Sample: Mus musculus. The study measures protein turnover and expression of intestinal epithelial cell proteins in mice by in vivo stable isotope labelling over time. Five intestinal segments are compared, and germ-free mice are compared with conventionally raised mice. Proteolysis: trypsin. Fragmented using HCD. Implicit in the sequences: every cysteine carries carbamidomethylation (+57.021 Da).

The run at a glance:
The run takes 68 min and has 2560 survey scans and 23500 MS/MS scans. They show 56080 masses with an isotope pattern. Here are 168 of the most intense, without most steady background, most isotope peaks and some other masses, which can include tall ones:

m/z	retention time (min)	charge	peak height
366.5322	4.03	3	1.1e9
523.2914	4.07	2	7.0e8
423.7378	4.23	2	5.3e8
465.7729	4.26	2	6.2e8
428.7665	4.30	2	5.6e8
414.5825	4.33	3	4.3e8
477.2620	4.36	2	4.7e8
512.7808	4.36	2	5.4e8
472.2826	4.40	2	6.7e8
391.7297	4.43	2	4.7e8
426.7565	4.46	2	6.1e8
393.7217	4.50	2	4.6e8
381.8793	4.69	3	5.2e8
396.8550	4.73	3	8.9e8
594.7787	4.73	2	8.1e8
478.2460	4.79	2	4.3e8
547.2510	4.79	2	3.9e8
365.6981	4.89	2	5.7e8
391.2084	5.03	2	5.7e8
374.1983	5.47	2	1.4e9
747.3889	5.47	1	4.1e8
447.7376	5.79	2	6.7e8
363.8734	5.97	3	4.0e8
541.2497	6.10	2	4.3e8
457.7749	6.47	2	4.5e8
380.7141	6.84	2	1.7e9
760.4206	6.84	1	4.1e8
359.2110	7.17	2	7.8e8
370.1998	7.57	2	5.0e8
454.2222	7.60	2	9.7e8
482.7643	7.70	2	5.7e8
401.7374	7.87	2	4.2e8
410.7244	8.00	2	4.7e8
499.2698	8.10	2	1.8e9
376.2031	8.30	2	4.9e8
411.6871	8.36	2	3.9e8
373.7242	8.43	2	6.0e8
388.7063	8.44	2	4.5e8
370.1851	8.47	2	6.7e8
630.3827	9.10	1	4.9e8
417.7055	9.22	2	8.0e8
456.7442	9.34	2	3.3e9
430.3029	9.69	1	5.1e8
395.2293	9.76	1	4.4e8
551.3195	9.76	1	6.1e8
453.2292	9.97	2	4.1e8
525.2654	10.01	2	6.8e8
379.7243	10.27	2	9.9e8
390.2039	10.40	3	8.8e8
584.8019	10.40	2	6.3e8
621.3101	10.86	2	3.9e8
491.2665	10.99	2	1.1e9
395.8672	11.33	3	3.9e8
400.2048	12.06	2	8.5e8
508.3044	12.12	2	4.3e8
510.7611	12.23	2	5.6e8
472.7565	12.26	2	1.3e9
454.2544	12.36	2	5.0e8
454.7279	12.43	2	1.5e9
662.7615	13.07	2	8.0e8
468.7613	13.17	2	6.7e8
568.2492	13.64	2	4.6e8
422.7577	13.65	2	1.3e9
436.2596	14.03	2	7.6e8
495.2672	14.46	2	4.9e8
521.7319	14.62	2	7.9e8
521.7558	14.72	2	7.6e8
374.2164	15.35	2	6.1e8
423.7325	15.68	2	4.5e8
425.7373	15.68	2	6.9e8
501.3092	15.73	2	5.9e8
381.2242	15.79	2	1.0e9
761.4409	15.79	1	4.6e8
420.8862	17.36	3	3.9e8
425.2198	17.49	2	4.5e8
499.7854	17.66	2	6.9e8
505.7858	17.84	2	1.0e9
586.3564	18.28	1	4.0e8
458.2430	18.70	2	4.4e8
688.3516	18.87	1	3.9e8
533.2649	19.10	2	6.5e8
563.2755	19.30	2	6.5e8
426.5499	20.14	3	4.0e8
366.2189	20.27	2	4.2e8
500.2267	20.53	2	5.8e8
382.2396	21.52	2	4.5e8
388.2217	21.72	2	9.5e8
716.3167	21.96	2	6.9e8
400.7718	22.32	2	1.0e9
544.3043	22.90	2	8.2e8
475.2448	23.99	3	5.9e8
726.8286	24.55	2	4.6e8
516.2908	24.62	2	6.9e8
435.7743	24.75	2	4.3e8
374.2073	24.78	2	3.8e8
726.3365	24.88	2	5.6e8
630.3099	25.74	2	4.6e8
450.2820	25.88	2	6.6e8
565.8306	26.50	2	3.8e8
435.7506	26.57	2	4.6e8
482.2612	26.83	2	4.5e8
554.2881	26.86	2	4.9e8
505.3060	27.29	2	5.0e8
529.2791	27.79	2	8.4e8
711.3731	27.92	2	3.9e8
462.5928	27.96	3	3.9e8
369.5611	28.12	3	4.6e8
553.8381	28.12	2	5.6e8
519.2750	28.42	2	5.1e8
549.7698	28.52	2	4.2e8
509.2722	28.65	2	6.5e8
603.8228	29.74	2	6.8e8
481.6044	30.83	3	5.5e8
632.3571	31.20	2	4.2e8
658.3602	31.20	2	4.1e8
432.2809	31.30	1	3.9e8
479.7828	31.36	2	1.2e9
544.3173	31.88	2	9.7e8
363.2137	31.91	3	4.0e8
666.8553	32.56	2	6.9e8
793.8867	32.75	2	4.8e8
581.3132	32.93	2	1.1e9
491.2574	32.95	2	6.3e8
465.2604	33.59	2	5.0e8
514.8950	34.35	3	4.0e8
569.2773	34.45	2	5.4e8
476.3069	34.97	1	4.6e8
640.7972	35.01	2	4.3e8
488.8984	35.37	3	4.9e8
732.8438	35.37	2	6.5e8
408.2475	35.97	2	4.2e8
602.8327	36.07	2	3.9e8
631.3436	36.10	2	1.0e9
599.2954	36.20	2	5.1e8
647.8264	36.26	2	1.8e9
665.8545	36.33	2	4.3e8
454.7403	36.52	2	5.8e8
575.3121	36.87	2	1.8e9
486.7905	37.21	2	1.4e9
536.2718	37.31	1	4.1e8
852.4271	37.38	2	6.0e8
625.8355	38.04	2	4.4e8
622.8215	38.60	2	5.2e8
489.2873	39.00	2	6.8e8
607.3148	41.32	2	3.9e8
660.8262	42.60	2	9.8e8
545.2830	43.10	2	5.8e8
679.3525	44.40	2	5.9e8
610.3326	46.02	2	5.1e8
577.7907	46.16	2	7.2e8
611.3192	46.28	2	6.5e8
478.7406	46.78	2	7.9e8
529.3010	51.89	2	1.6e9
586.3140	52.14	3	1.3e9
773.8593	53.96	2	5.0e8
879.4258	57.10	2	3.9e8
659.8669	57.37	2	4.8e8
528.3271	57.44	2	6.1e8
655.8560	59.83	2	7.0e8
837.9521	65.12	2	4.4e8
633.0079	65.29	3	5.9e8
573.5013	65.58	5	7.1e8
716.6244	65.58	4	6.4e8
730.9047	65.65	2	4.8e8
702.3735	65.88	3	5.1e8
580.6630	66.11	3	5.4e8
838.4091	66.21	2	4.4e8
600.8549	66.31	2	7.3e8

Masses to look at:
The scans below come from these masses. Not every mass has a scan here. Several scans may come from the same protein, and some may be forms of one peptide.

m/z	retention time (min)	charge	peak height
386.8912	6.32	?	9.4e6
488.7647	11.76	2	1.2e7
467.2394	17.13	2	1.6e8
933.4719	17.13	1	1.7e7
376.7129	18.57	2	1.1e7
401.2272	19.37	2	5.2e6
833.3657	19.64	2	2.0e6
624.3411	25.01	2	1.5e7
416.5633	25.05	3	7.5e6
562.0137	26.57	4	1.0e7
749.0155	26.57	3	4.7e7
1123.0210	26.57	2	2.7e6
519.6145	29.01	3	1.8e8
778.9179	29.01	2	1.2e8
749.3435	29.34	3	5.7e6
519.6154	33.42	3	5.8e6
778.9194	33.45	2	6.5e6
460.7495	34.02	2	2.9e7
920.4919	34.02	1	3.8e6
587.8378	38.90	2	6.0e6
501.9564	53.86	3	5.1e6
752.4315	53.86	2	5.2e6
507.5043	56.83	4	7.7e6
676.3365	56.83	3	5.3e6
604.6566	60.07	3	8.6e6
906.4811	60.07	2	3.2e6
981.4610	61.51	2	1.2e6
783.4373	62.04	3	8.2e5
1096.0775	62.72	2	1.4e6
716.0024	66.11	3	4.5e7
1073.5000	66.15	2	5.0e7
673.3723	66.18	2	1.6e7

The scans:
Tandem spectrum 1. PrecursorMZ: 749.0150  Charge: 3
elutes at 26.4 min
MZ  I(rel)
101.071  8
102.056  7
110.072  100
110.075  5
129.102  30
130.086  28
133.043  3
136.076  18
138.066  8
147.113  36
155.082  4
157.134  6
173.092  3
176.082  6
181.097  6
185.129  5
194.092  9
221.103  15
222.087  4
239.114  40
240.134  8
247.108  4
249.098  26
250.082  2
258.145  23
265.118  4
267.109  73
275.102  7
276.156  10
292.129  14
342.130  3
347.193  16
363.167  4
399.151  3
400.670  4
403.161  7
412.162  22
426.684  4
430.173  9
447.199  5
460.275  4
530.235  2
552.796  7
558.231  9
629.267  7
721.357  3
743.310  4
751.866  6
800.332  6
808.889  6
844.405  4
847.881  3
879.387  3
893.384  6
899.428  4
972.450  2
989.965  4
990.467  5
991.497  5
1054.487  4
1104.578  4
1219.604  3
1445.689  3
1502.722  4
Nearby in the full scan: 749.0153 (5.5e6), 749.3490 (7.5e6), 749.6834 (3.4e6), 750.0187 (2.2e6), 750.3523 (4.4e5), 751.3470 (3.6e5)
Marked peaks: 110.072 imm. H | 267.109 b2 | 239.114 a2 | 147.113 y1 | 129.102 y1-18 | 130.086 y1-17 | 249.098 b2-18 | 258.145 y2-18 | 412.162 b3-18 | 136.076 imm. Y | 347.193 y3 | 292.129 int(YQ) | 276.156 y2 | 558.231 b4 | 430.173 b3 | 101.071 imm. Q | 552.796 y9^2 | 102.056 imm. E | 629.267 b5 | 808.889 y14^2 | 893.384 b15^2 | 157.134 int(IA-28) | 800.332 b7 | 751.866 y13^2 | 185.129 int(IA) | 990.467 y17^2 M+1 | 991.497 y8 | 844.405 y15^2 | 1502.722 y13 | 743.310 b6 | 1054.487 y18^2 | 155.082 int(GP) | 899.428 y16-18^2 | 400.670 b7^2 | 363.167 int(YQA) | 460.275 y4 | 989.965 y17^2 | 1104.578 y9 | 133.043 imm. C(cam) | 399.151 int(GPED) | 342.130 int(PED) | 1219.604 y10 | 721.357 y6 | 530.235 a4
Peptide: HEYQANGPEDLNRTCIAEK (very strong)
Protein: Destrin (Dstn, Q9R0P5)

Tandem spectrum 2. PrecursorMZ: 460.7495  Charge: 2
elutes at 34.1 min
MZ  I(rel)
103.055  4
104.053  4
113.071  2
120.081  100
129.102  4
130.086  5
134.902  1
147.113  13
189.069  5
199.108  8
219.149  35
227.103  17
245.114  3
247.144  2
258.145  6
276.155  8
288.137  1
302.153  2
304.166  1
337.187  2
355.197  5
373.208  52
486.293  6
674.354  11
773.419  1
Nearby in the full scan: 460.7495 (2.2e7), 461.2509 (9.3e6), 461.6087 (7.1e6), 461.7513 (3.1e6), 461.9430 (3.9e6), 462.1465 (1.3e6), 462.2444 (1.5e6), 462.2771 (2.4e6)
Marked peaks: 120.081 imm. F | 373.208 y3 | 219.149 a2 | 227.103 int(PE) | 147.113 y1 | 674.354 y6 | 199.108 int(PE-28) | 276.155 y2 | 486.293 y4 | 258.145 y2-18 | 355.197 y3-18 | 130.086 y1-17 | 189.069 int(GM) | 129.102 y1-18 | 104.053 imm. M | 247.144 b2 | 302.153 int(GML) | 773.419 y7 | 288.137 int(VGM) | 304.166 b3
Peptide: FVGMLPEK (very strong)
Protein: Destrin (Dstn, Q9R0P5)

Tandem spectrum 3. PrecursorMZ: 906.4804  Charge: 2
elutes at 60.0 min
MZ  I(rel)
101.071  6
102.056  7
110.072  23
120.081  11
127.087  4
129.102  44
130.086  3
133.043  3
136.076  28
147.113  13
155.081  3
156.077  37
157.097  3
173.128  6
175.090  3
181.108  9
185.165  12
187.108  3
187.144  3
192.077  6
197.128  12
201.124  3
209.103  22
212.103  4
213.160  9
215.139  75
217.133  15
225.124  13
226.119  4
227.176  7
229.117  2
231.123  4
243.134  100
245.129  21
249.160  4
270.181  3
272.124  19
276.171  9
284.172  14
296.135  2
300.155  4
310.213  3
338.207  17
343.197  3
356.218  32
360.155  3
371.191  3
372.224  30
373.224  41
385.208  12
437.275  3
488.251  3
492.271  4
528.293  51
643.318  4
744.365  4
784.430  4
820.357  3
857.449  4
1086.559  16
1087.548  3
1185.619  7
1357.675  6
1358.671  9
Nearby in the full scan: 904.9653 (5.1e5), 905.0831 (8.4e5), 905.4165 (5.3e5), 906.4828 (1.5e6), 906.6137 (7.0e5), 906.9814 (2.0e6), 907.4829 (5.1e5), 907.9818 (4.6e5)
Marked peaks: 243.134 b2 | 215.139 a2 | 528.293 y4 | 129.102 int(VG-28) | 373.224 int(PFK) | 156.077 y1 | 356.218 b3 | 110.072 imm. H | 245.129 int(PF) | 272.124 int(VGD) | 338.207 b3-18 | 1086.559 y10 | 217.133 int(PF-28) | 284.172 y2 | 225.124 b2-18 | 385.208 int(LVGD) | 185.165 int(LV-28) | 120.081 imm. F | 213.160 int(LV) | 1358.671 y13 M+1 | 276.171 int(FK) | 102.056 a1 | 1185.619 y11 | 227.176 int(IL) | 1357.675 y13 | 857.449 y7 | 643.318 y5 | 744.365 y6 | 360.155 int(DPF) | 488.251 int(DPFK) | 270.181 int(LVG) | 343.197 int(GATI) | 157.097 int(VG) | 437.275 b4-18 | 371.191 int(VGDV)
Peptide: EILVGDVGATITDPFKH (very strong)
Protein: Destrin (Dstn, Q9R0P5)

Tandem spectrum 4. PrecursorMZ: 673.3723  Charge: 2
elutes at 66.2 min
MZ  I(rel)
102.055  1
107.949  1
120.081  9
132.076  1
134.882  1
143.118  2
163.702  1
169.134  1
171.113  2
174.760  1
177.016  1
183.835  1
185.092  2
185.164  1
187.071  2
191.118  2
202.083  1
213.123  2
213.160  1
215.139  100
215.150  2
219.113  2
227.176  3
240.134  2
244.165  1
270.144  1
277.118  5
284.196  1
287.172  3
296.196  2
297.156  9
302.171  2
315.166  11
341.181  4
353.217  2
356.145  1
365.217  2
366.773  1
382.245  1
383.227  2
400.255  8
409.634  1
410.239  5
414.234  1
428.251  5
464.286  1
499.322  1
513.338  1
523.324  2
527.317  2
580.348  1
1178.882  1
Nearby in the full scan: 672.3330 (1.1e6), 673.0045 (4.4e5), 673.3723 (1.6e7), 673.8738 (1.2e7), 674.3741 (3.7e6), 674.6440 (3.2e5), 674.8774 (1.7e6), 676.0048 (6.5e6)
Marked peaks: 215.139 y2 | 315.166 b4 | 120.081 imm. F | 297.156 b4-18 | 400.255 a5 | 277.118 int(FE) | 428.251 b5 | 410.239 b5-18 | 341.181 y4-18 | 287.172 a4 | 227.176 int(LI) | 191.118 int(AF-28) | 302.171 y3 | 219.113 int(AF) | 185.092 int(SP) | 523.324 b6-18 | 143.118 a2 | 171.113 b2 | 187.071 int(EG) | 213.160 int(IV) | 185.164 int(IV-28) | 102.055 imm. E | 284.196 int(IVA) | 202.083 int(GGS)
Peptide: LGGSLIVAFEGSPV (strong)
Protein: Destrin (Dstn, Q9R0P5)

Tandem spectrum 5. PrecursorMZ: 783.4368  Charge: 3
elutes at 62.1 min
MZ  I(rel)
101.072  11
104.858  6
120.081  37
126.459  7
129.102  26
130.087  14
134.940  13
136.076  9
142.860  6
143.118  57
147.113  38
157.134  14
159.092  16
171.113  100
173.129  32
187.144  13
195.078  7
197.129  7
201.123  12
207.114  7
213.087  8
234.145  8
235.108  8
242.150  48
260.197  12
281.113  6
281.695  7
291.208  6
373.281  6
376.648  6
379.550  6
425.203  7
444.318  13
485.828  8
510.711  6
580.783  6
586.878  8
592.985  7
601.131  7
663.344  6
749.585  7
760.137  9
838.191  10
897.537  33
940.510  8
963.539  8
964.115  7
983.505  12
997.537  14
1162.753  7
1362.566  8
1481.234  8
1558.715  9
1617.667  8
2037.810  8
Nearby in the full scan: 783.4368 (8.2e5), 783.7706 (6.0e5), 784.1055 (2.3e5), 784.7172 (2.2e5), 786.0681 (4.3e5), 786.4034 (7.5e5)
Marked peaks: 171.113 b2 | 143.118 a2 | 242.150 b3 | 147.113 y1 | 897.537 y8 | 129.102 y1-18 | 130.087 y1-17 | 997.537 y18^2 | 444.318 y4 | 187.144 y3^2 | 260.197 y2 | 101.072 imm. Q | 213.087 int(DP) | 940.510 y17^2 | 963.539 b10-17 | 373.281 y3
Peptide: VAALNGQRLGLQDDPDLQALLK (strong)
Protein: Phosphoinositide phospholipase C (Plcd1, G5DDB7)

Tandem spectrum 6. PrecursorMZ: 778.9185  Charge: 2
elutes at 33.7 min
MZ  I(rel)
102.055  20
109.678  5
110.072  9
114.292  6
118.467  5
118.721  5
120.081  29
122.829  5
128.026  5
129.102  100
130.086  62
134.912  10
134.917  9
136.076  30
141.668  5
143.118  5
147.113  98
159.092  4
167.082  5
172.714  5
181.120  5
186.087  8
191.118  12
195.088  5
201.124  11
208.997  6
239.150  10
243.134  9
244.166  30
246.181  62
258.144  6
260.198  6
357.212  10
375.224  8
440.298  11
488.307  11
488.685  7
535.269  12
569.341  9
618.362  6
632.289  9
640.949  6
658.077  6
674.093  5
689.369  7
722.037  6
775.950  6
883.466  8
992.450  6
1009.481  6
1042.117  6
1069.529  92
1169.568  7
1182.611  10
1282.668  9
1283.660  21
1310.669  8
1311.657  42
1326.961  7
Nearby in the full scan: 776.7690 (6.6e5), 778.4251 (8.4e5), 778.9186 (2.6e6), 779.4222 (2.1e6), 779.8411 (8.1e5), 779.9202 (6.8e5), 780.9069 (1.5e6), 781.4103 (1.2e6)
Marked peaks: 129.102 y1-18 | 147.113 y1 | 1069.529 b10 | 246.181 y2 | 130.086 y1-17 | 1311.657 b12 | 1283.660 y12-18 | 102.055 imm. E | 535.269 b10^2 | 488.307 y4 | 440.298 b4 | 239.150 b2-17 | 1182.611 b11 | 357.212 y3-18 | 243.134 int(LE) | 569.341 b5 | 375.224 y3 | 883.466 b8 | 186.087 int(AN)
Peptide: VRALEEANADLEVK (very strong)
Protein: Keratin, type I cytoskeletal 14 (KRT14, P02533, Homo sapiens) (or a close relative), a common contaminant

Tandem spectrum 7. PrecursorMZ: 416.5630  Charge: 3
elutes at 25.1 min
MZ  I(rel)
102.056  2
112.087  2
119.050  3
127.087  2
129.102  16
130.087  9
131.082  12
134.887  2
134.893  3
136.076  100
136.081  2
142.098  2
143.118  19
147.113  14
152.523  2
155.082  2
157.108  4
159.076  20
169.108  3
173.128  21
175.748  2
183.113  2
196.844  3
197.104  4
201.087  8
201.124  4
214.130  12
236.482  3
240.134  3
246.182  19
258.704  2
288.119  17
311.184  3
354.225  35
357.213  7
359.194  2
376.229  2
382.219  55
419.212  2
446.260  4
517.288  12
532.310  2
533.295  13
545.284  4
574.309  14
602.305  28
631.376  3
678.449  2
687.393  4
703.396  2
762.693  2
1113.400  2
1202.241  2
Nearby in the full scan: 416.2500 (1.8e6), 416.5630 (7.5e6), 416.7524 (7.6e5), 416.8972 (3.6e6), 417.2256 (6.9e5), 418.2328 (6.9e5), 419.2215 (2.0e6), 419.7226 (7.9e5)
Marked peaks: 136.076 imm. Y | 382.219 b4 | 354.225 a4 | 602.305 b6 | 173.128 int(LS-28) | 159.076 int(SA) | 246.182 y2 | 288.119 int(SAE) | 129.102 y1-18 | 147.113 y1 | 574.309 a6 | 533.295 y5 | 131.082 int(SA-28) | 517.288 a5 | 214.130 b2 | 130.087 y1-17 | 201.087 int(AE) | 357.213 y3-18 | 197.104 b2-17 | 201.124 int(LS) | 446.260 y4 | 545.284 b5 | 311.184 b3 | 112.087 imm. R-17 | 703.396 y7 | 155.082 int(GP) | 127.087 int(GP-28) | 183.113 int(LS-18) | 102.056 imm. E
Peptide: RGPAYGLSAEVK (very strong)
Protein: Calponin-1 (Cnn1, Q08091)

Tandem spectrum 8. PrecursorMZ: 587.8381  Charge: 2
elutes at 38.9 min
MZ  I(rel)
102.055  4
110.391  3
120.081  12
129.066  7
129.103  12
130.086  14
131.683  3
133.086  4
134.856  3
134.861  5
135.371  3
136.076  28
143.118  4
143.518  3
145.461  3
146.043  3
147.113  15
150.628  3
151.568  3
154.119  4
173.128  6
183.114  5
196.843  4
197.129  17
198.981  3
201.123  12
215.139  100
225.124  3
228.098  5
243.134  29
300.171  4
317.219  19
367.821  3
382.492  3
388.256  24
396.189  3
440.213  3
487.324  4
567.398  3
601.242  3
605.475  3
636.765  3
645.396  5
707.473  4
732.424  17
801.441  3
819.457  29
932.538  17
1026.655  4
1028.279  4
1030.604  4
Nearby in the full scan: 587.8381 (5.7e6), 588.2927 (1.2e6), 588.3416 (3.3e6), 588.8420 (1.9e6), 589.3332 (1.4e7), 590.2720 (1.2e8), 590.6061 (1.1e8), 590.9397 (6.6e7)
Marked peaks: 215.139 a2 | 243.134 b2 | 819.457 y9 | 388.256 y4 | 317.219 y3 | 732.424 y8 | 932.538 y10 | 147.113 y1 | 130.086 y1-17 | 129.103 y1-18 | 201.123 int(IS) | 129.066 int(AG) | 173.128 int(IS-28) | 645.396 y7 | 183.114 int(IS-18) | 102.055 a1 | 487.324 y5 | 801.441 y9-18 | 225.124 b2-18
Peptide: EIISSASVAGLK (very strong)
Protein: Cullin-associated NEDD8-dissociated protein 1 (Cand1, Q6ZQ38)

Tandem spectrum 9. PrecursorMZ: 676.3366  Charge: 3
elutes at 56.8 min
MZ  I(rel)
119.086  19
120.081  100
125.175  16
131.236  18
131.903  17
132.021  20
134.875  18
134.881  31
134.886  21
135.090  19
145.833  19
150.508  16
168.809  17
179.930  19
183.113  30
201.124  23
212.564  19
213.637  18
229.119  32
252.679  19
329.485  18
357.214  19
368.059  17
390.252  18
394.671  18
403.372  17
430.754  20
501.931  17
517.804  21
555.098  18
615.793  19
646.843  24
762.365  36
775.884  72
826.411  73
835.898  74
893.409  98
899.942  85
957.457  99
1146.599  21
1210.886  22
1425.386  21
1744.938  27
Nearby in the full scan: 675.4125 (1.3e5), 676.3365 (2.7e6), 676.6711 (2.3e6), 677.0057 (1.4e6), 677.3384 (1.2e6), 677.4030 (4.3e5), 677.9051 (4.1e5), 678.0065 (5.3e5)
Marked peaks: 120.081 imm. F | 957.457 y15^2 | 899.942 y14^2 | 826.411 y13^2 | 775.884 y12^2 | 229.119 b2 | 646.843 y10^2 | 201.124 a2 | 517.804 y8^2 | 1146.599 y9-17
Peptide: LDFTEEEELLSRRMMK (strong)
Protein: Acylcarnitine hydrolase (Ces2c, Q91WG0)

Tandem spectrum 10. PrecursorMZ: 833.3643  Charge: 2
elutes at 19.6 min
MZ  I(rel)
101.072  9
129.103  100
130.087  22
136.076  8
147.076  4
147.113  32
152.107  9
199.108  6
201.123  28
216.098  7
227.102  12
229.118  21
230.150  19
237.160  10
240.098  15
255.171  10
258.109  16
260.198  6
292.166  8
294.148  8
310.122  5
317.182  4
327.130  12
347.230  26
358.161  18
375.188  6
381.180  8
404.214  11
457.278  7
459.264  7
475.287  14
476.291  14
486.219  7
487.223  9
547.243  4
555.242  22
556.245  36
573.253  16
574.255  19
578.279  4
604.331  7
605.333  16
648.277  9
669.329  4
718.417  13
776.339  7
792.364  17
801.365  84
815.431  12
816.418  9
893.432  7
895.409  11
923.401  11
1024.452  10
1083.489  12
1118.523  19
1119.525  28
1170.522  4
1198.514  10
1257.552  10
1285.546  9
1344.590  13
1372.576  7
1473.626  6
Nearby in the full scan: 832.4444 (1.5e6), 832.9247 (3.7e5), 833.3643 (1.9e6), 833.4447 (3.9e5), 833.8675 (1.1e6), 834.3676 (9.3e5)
Marked peaks: 129.103 y1-18 | 801.365 p-64^2 | 556.245 b9^2 | 147.113 y1 | 555.242 y5 | 130.087 y1-17 | 230.150 y2-64 | 1344.590 a12 | 227.102 b2-18 | 923.401 b7 | 895.409 a7 | 404.214 y4-64 | 1024.452 b8 | 1257.552 a11 | 1198.514 b10 | 648.277 b5 | 1285.546 b11 | 101.072 imm. Q | 294.148 y2 | 381.180 y3 | 1372.576 b12 | 776.339 b6 | 317.182 y3-64 | 1170.522 a10 | 578.279 y6-64 | 547.243 b9-18^2
Peptide: (+42.01)-TTCSRQFTSSSSM(+15.99)K (very strong)
Protein: Keratin, type I cytoskeletal 14 (KRT14, P02533, Homo sapiens) (or a close relative), a common contaminant

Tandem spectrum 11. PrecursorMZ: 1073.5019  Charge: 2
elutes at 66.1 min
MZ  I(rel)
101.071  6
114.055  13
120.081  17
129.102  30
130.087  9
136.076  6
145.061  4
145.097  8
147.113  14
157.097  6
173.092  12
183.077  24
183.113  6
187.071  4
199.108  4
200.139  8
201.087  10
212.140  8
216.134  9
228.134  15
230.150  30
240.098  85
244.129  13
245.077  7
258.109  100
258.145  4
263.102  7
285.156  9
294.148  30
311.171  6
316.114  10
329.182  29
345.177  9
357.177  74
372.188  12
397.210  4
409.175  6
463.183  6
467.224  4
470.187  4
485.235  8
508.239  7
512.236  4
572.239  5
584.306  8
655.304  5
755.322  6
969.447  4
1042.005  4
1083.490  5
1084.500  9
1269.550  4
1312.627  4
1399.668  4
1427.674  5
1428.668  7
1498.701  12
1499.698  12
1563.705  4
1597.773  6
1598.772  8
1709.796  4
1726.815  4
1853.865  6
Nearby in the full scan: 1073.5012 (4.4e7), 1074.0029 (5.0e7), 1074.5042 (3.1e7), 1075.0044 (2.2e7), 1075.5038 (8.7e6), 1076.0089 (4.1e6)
Marked peaks: 258.109 b3 | 240.098 b3-18 | 357.177 b4 | 294.148 y2 | 129.102 y1-18 | 230.150 y2-64 | 329.182 a4 | 183.077 b2-18 | 120.081 imm. F | 228.134 int(VQ) | 147.113 y1 | 114.055 b1 | 244.129 int(SGV) | 173.092 a2 | 372.188 int(SGVQ) | 1499.698 y12-64 M+1 | 1498.701 y12-64 | 316.114 int(ADE) | 201.087 b2 | 345.177 y3-64 | 285.156 int(GVQ) | 130.087 y1-17 | 584.306 b6 | 1598.772 y13-64 M+1 | 200.139 int(VQ-28) | 485.235 b5 | 508.239 y4-64 | 245.077 int(DE) | 101.071 imm. Q | 157.097 int(GV) | 409.175 y3 | 136.076 imm. Y | 1597.773 y13-64 | 655.304 y5-64 | 572.239 y4 | 467.224 b5-18 | 1312.627 y10-64 | 187.071 int(AD) | 145.061 int(SG)
Peptide: (+42.01)-ASGVQVADEVCRIFYDM(+15.99)K (very strong)
Protein: Destrin (Dstn, Q9R0P5)

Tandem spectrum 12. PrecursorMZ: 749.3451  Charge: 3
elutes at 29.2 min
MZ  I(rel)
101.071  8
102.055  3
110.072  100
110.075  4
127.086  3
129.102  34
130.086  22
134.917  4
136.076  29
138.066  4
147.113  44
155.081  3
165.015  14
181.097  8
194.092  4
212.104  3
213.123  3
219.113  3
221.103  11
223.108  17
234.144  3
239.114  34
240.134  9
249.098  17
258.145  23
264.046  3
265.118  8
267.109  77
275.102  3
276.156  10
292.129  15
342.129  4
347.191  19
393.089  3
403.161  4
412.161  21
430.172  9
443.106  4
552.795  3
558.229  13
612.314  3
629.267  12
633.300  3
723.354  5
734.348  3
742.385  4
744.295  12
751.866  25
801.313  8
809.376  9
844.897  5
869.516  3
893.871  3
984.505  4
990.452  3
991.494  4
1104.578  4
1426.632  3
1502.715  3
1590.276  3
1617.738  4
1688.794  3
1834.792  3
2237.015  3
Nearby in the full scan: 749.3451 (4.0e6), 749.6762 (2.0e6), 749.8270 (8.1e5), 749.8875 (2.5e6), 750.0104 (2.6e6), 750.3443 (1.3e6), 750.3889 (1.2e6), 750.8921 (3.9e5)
Against scan 1, this peptide measures about 0.99 Da heavier. Recurring here: scan 1's y1, y2, y3, y8, y9, y9^2, y13 and y13^2. Shifted by that mass, divided by the ion's charge: scan 1's b6 to 744.295, b7 to 801.313, b15^2 to 893.871, y14^2 to 809.376, y15^2 to 844.897.
Marked peaks: 110.072 imm. H | 267.109 b2 | 147.113 y1 | 129.102 y1-18 | 239.114 a2 | 136.076 imm. Y | 751.866 y13^2 | 258.145 y2-18 | 130.086 y1-17 | 412.161 b3-18 | 347.191 y3 | 249.098 b2-18 | 292.129 int(YQ) | 558.229 b4 | 744.295 b6 | 629.267 b5 | 276.156 y2 | 430.172 b3 | 809.376 y14^2 | 801.313 b7 | 101.071 imm. Q | 723.354 y12^2 | 844.897 y15^2 | 1617.738 y14 | 342.129 int(PED) | 1104.578 y9 | 991.494 y8 | 127.086 int(GP-28) | 155.081 int(GP) | 893.871 b15^2 | 990.452 y17^2 | 1688.794 y15 | 552.795 y9^2 | 102.055 imm. E | 1502.715 y13
Peptide: HEYQAN(+0.98)GPEDLNRTCIAEK (very strong)
Protein: Destrin (Dstn, Q9R0P5)

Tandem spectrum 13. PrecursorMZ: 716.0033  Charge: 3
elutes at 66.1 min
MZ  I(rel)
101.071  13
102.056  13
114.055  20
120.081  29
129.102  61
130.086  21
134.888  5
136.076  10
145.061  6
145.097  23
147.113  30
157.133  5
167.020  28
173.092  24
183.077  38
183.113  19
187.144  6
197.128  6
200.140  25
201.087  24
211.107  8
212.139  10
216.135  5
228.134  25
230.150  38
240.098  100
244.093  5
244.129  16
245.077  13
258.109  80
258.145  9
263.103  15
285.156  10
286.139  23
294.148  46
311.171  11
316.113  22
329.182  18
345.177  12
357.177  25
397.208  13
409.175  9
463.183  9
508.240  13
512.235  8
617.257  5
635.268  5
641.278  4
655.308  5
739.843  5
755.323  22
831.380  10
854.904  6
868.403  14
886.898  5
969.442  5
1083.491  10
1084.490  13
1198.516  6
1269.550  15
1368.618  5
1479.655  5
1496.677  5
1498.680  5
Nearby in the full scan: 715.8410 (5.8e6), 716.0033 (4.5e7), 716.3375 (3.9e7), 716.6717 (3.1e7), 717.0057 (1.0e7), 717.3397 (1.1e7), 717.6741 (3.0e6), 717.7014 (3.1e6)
The same neutral mass as scan 11, at another charge and at about the same time. Recurring here: that scan's b1, b2, b3, b4, y1, y2 and y3.
Marked peaks: 240.098 b3-18 | 258.109 b3 | 129.102 y1-18 | 294.148 y2 | 230.150 y2-64 | 183.077 b2-18 | 147.113 y1 | 120.081 imm. F | 228.134 int(VQ) | 357.177 b4 | 200.140 int(VQ-28) | 173.092 a2 | 201.087 b2 | 286.139 int(VAD) | 316.113 int(ADE) | 130.086 y1-17 | 114.055 b1 | 329.182 a4 | 244.129 int(SGV) | 245.077 int(DE) | 102.056 imm. E | 508.240 y4-64 | 101.071 imm. Q | 345.177 y3-64 | 831.380 y13^2 | 136.076 imm. Y | 285.156 int(GVQ) | 409.175 y3 | 145.061 int(SG) | 655.308 y5-64 | 886.898 y14-17^2
Peptide: (+42.01)-ASGVQVADEVCRIFYDM(+15.99)K (strong)
Protein: Destrin (Dstn, Q9R0P5)
Likely interfering peptide: TAFDEAIAELDTLNEDSYK (3+), giving 397.208 y3 | 512.235 y4 | 635.268 b6 | 641.278 y5 | 755.323 y6 | 868.403 y7

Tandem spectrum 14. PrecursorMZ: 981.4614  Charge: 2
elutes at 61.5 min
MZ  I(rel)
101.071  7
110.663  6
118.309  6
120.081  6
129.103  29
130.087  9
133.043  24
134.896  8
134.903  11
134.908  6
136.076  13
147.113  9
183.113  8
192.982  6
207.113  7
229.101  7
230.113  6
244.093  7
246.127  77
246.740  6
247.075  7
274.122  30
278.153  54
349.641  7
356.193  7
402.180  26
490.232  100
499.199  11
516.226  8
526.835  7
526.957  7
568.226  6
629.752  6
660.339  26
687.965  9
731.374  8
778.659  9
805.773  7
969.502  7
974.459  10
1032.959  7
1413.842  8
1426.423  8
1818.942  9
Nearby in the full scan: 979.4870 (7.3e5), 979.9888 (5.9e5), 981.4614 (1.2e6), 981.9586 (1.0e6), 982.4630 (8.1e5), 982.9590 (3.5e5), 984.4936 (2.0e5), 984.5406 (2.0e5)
Marked peaks: 490.232 y4 | 246.127 a2 | 278.153 y2 | 274.122 b2 | 129.103 y1-18 | 402.180 b3 | 660.339 y6 | 133.043 a1 | 499.199 b4-17 | 974.459 y9 | 147.113 y1 | 130.087 y1-17 | 516.226 b4 | 731.374 y7 | 244.093 int(NE) | 101.071 imm. Q | 356.193 int(LQN) | 247.075 int(DM)
Peptide: CLQNLDMLNEAGLPDMK (very strong)
Protein: Acylcarnitine hydrolase (Ces2c, Q91WG0)

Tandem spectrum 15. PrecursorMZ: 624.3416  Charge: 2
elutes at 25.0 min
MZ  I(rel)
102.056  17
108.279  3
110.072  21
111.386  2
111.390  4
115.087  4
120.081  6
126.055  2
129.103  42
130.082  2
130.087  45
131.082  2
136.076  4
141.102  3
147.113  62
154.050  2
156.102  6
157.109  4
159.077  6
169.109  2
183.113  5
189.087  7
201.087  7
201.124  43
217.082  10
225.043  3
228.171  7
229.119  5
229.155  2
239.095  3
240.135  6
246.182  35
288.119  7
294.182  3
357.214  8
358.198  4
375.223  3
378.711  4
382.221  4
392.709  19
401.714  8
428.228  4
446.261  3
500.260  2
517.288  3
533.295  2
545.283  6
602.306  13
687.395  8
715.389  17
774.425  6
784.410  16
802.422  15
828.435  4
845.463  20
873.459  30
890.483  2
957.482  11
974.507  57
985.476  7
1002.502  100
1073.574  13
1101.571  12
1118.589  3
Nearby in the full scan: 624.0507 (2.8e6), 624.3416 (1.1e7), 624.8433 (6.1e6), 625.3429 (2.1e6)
Same neutral mass as scan 7, at another charge and at about the same time. The peaks in common include that scan's b4, b5, b6, y1, y2, y4 and y5.
Marked peaks: 1002.502 b10 | 147.113 y1 | 974.507 a10 | 130.087 y1-17 | 201.124 int(LS) | 129.103 y1-18 | 246.182 y2 | 873.459 b9 | 845.463 a9 | 392.709 b8-18^2 | 102.056 imm. E | 715.389 b7 | 784.410 b8-18 | 802.422 b8 | 1073.574 a11 | 602.306 b6 | 1101.571 b11 | 687.395 a7 | 357.214 y3-18 | 401.714 b8^2 | 228.171 y2-18 | 985.476 b10-17 | 201.087 int(AE) | 288.119 int(SAE) | 774.425 a8 | 545.283 b5 | 159.077 int(SA) | 229.119 int(EV) | 183.113 int(LS-18) | 382.221 b4 | 428.228 b9-18^2 | 136.076 imm. Y | 358.198 b7^2 | 517.288 a5 | 375.223 y3 | 446.261 y4 | 131.082 int(SA-28) | 533.295 y5 | 229.155 y2-17
Peptide: RGPAYGLSAEVK (very strong)
Protein: Calponin-1 (Cnn1, Q08091)

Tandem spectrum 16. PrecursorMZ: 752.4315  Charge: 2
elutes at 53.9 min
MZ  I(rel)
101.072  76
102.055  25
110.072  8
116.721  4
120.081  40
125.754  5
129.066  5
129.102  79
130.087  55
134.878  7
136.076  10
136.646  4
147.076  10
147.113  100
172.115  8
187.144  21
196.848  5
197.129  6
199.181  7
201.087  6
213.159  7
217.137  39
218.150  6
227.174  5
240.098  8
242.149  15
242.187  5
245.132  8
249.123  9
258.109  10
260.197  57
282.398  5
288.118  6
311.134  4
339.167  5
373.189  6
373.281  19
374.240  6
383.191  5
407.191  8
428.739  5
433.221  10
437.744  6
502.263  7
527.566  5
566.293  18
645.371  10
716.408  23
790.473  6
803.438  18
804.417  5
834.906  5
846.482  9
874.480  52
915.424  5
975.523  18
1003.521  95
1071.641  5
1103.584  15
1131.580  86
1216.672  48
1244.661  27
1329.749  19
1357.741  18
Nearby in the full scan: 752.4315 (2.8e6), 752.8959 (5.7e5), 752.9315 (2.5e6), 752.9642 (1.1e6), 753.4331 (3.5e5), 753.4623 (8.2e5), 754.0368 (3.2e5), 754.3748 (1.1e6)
Marked peaks: 147.113 y1 | 1003.521 b9 | 1131.580 b10 | 129.102 y1-18 | 101.072 imm. Q | 260.197 y2 | 130.087 y1-17 | 874.480 b8 | 1216.672 a11 | 120.081 imm. F | 1244.661 b11 | 102.055 imm. E | 716.408 b6 | 373.281 y3 | 1329.749 a12 | 803.438 b7 | 975.523 a9 | 1357.741 b12 | 566.293 b10^2 | 1103.584 a10 | 242.149 int(QL) | 258.109 int(EQ) | 433.221 b3 | 645.371 b5 | 846.482 a8 | 249.123 a2 | 240.098 int(EQ-18) | 502.263 b9^2 | 213.159 int(LV) | 199.181 int(LL-28) | 288.118 int(SAE) | 201.087 int(AE) | 437.744 b8^2 | 242.187 y2-18 | 1071.641 y10 | 428.739 b8-18^2 | 227.174 int(LL)
Peptide: FERLVASAEQLLK (very strong)
Protein: Dipeptidyl peptidase 3 (Dpp3, Q99KK7)

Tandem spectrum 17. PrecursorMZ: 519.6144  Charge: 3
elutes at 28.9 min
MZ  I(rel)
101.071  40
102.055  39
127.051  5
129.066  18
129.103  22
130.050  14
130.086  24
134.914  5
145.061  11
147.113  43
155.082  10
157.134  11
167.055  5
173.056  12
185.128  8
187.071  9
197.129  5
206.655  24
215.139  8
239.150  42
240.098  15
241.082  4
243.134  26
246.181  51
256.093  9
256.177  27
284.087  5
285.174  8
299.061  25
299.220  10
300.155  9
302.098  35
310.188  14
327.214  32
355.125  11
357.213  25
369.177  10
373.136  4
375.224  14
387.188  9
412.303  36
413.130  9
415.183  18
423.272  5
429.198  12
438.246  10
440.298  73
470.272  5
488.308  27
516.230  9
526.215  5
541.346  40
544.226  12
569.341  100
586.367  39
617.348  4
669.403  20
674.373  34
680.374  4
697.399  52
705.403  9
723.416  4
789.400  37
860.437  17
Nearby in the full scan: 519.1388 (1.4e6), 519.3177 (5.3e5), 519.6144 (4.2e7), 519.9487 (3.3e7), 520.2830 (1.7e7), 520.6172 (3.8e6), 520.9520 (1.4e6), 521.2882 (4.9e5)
The same neutral mass as scan 6, at another charge, but 5 min earlier. The peaks in common include scan 6's b4, b5, y1, y2, y3 and y4.
Marked peaks: 569.341 b5 | 440.298 b4 | 246.181 y2 | 147.113 y1 | 239.150 b2-17 | 541.346 a5 | 102.055 imm. E | 412.303 a4 | 674.373 y6 | 327.214 b3 | 256.177 b2 | 488.308 y4 | 243.134 int(LE) | 357.213 y3-18 | 130.086 y1-17 | 129.103 y1-18 | 375.224 y3 | 310.188 b3-17 | 429.198 int(ADLE) | 157.134 int(AL-28) | 299.220 a3 | 187.071 int(AD) | 300.155 int(ADL) | 285.174 b5^2 | 215.139 int(LE-28) | 185.128 int(AL) | 423.272 b4-17 | 470.272 int(RALE) | 680.374 b6-18
Peptide: VRALEEANADLEVK (very strong)
Protein: Keratin, type I cytoskeletal 14 (KRT14, P02533, Homo sapiens) (or a close relative), a common contaminant

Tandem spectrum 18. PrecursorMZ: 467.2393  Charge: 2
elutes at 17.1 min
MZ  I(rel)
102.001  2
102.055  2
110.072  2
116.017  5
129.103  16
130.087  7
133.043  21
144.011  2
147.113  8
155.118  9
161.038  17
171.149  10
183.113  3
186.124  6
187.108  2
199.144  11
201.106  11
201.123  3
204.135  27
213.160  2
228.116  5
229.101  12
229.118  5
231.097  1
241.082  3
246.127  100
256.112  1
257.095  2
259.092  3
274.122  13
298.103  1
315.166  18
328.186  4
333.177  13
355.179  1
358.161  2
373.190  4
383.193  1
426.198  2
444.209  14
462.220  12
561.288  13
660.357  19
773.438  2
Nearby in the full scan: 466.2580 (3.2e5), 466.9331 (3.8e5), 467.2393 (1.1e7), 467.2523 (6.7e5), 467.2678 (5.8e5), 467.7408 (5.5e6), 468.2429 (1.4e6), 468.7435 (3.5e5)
Marked peaks: 246.127 a2 | 204.135 y2 | 133.043 a1 | 660.357 y6 | 315.166 y3-18 | 129.103 y1-18 | 444.209 y4-18 | 333.177 y3 | 274.122 b2 | 561.288 y5 | 462.220 y4 | 199.144 int(VV) | 171.149 int(VV-28) | 147.113 y1 | 130.087 y1-17 | 186.124 y2-18 | 229.118 int(VE) | 328.186 int(VVE) | 373.190 b3 | 201.123 int(VE-28) | 241.082 int(EE-18) | 259.092 int(EE) | 102.055 imm. E | 358.161 int(VEE) | 213.160 int(IV) | 773.438 y7 | 187.108 y2-17 | 256.112 b2-18 | 355.179 b3-18 | 231.097 int(EE-28)
Peptide: CIVVEEGK (very strong)
Protein: Destrin (Dstn, Q9R0P5)

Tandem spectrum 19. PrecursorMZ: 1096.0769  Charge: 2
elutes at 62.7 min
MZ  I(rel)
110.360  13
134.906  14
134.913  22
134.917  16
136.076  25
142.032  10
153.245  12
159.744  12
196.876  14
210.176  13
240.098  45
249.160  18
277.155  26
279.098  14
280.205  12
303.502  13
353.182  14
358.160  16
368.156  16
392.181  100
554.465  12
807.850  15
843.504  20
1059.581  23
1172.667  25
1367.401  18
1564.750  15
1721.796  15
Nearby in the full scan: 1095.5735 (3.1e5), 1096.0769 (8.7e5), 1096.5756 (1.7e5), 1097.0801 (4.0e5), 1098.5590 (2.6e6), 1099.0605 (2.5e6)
Marked peaks: 392.181 b3 | 277.155 b2 | 1172.667 y10 | 136.076 imm. Y | 1059.581 y9 | 843.504 y7 | 249.160 a2 | 358.160 int(DIE) | 279.098 int(YD)
Peptide: LYDIEQQQITDALENIRK as its M+1 isotope (strong)
Protein: Lambda-crystallin homolog (Cryl1, Q99KP3)

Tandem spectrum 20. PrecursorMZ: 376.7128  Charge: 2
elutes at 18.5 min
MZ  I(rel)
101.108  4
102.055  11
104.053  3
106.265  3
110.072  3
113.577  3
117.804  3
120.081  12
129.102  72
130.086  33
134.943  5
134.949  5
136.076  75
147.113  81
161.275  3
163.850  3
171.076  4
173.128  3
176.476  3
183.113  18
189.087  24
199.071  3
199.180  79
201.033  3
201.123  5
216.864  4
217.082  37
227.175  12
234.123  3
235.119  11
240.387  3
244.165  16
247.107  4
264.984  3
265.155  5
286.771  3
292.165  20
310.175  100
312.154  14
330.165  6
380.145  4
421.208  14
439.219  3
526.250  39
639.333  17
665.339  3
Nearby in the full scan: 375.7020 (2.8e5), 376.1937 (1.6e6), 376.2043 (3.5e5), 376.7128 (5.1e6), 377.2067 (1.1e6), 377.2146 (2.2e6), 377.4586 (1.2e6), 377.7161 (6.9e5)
Marked peaks: nothing assigned
Peptide: no peptide assigned

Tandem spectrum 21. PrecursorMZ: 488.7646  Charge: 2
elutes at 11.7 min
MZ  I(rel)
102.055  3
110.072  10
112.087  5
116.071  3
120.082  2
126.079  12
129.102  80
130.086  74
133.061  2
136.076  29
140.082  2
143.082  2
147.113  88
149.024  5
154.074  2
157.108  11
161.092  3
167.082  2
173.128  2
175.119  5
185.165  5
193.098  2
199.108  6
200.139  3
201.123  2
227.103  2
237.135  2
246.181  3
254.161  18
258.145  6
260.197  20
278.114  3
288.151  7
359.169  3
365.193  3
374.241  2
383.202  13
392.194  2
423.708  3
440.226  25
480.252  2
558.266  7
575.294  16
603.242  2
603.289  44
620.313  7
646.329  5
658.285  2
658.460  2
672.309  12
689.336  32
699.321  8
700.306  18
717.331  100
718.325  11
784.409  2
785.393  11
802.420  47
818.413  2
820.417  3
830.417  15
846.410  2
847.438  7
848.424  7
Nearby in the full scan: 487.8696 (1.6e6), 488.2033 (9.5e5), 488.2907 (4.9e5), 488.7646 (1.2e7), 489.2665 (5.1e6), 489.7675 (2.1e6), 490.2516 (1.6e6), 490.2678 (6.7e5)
Marked peaks: 717.331 b6 | 147.113 y1 | 129.102 y1-18 | 130.086 y1-17 | 802.420 a7 | 603.289 b5 | 689.336 a6 | 136.076 imm. Y | 440.226 b4 | 260.197 y2 | 700.306 b6-17 | 254.161 b2 | 575.294 a5 | 830.417 b7 | 383.202 b3 | 699.321 b6-18 | 199.108 int(PE-28) | 112.087 imm. R-17 | 102.055 imm. E | 278.114 int(YN) | 359.169 b6^2 | 365.193 b3-18 | 820.417 y7 | 374.241 y3 | 227.103 int(PE) | 480.252 p-17^2 | 237.135 b2-17
Peptide: RPEGYNLK (very strong)
Protein: Serine/threonine-protein phosphatase 2A 55 kDa regulatory subunit B alpha isoform (Ppp2r2a, Q6P1F6) (or a close relative)

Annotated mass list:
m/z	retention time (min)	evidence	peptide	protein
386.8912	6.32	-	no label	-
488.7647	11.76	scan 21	RPEGYNLK	Ppp2r2a (or a close relative)
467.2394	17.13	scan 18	CIVVEEGK	Dstn
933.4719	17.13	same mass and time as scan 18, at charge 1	CIVVEEGK	Dstn
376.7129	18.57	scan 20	no label	-
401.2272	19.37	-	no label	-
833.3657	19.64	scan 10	(+42.01)-TTCSRQFTSSSSM(+15.99)K	KRT14 of Homo sapiens (or a close relative), a contaminant
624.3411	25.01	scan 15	RGPAYGLSAEVK	Cnn1
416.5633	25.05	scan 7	RGPAYGLSAEVK	Cnn1
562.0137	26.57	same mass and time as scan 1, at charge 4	HEYQANGPEDLNRTCIAEK	Dstn
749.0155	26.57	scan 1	HEYQANGPEDLNRTCIAEK	Dstn
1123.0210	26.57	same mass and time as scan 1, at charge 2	HEYQANGPEDLNRTCIAEK	Dstn
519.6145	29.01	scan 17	VRALEEANADLEVK	KRT14 of Homo sapiens (or a close relative), a contaminant
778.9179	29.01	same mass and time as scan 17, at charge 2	VRALEEANADLEVK	KRT14 of Homo sapiens (or a close relative), a contaminant
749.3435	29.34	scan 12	HEYQAN(+0.98)GPEDLNRTCIAEK	Dstn
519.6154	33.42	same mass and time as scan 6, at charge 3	VRALEEANADLEVK	KRT14 of Homo sapiens (or a close relative), a contaminant
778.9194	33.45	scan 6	VRALEEANADLEVK	KRT14 of Homo sapiens (or a close relative), a contaminant
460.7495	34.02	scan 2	FVGMLPEK	Dstn
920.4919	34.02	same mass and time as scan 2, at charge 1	FVGMLPEK	Dstn
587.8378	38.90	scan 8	EIISSASVAGLK	Cand1
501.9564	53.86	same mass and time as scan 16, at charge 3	FERLVASAEQLLK	Dpp3
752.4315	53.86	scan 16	FERLVASAEQLLK	Dpp3
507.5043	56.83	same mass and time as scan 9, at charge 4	LDFTEEEELLSRRMMK	Ces2c
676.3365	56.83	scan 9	LDFTEEEELLSRRMMK	Ces2c
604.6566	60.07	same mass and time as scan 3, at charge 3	EILVGDVGATITDPFKH	Dstn
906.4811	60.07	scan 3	EILVGDVGATITDPFKH	Dstn
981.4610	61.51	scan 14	CLQNLDMLNEAGLPDMK	Ces2c
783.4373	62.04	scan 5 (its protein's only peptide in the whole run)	VAALNGQRLGLQDDPDLQALLK	Plcd1 (rests on one peptide)
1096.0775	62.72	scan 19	LYDIEQQQITDALENIRK as its M+1 isotope	Cryl1
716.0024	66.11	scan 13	(+42.01)-ASGVQVADEVCRIFYDM(+15.99)K	Dstn
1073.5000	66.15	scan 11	(+42.01)-ASGVQVADEVCRIFYDM(+15.99)K	Dstn
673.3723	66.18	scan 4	LGGSLIVAFEGSPV	Dstn

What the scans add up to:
- Scans 1, 2, 3, 4, 11, 12, 13 and 18: 6 peptides of Destrin (Dstn, Q9R0P5). These scans cover residues 2-19, 46-78 and 133-165 of its 165 residues.
- Scans 6, 10 and 17: 2 peptides of Keratin, type I cytoskeletal 14 (KRT14, P02533, Homo sapiens), a common contaminant. These scans cover residues 2-15 and 133-146 of its 472 residues.
- Scans 9 and 14: 2 peptides of Acylcarnitine hydrolase (Ces2c, Q91WG0). These scans cover residues 97-113 and 476-491 of its 561 residues.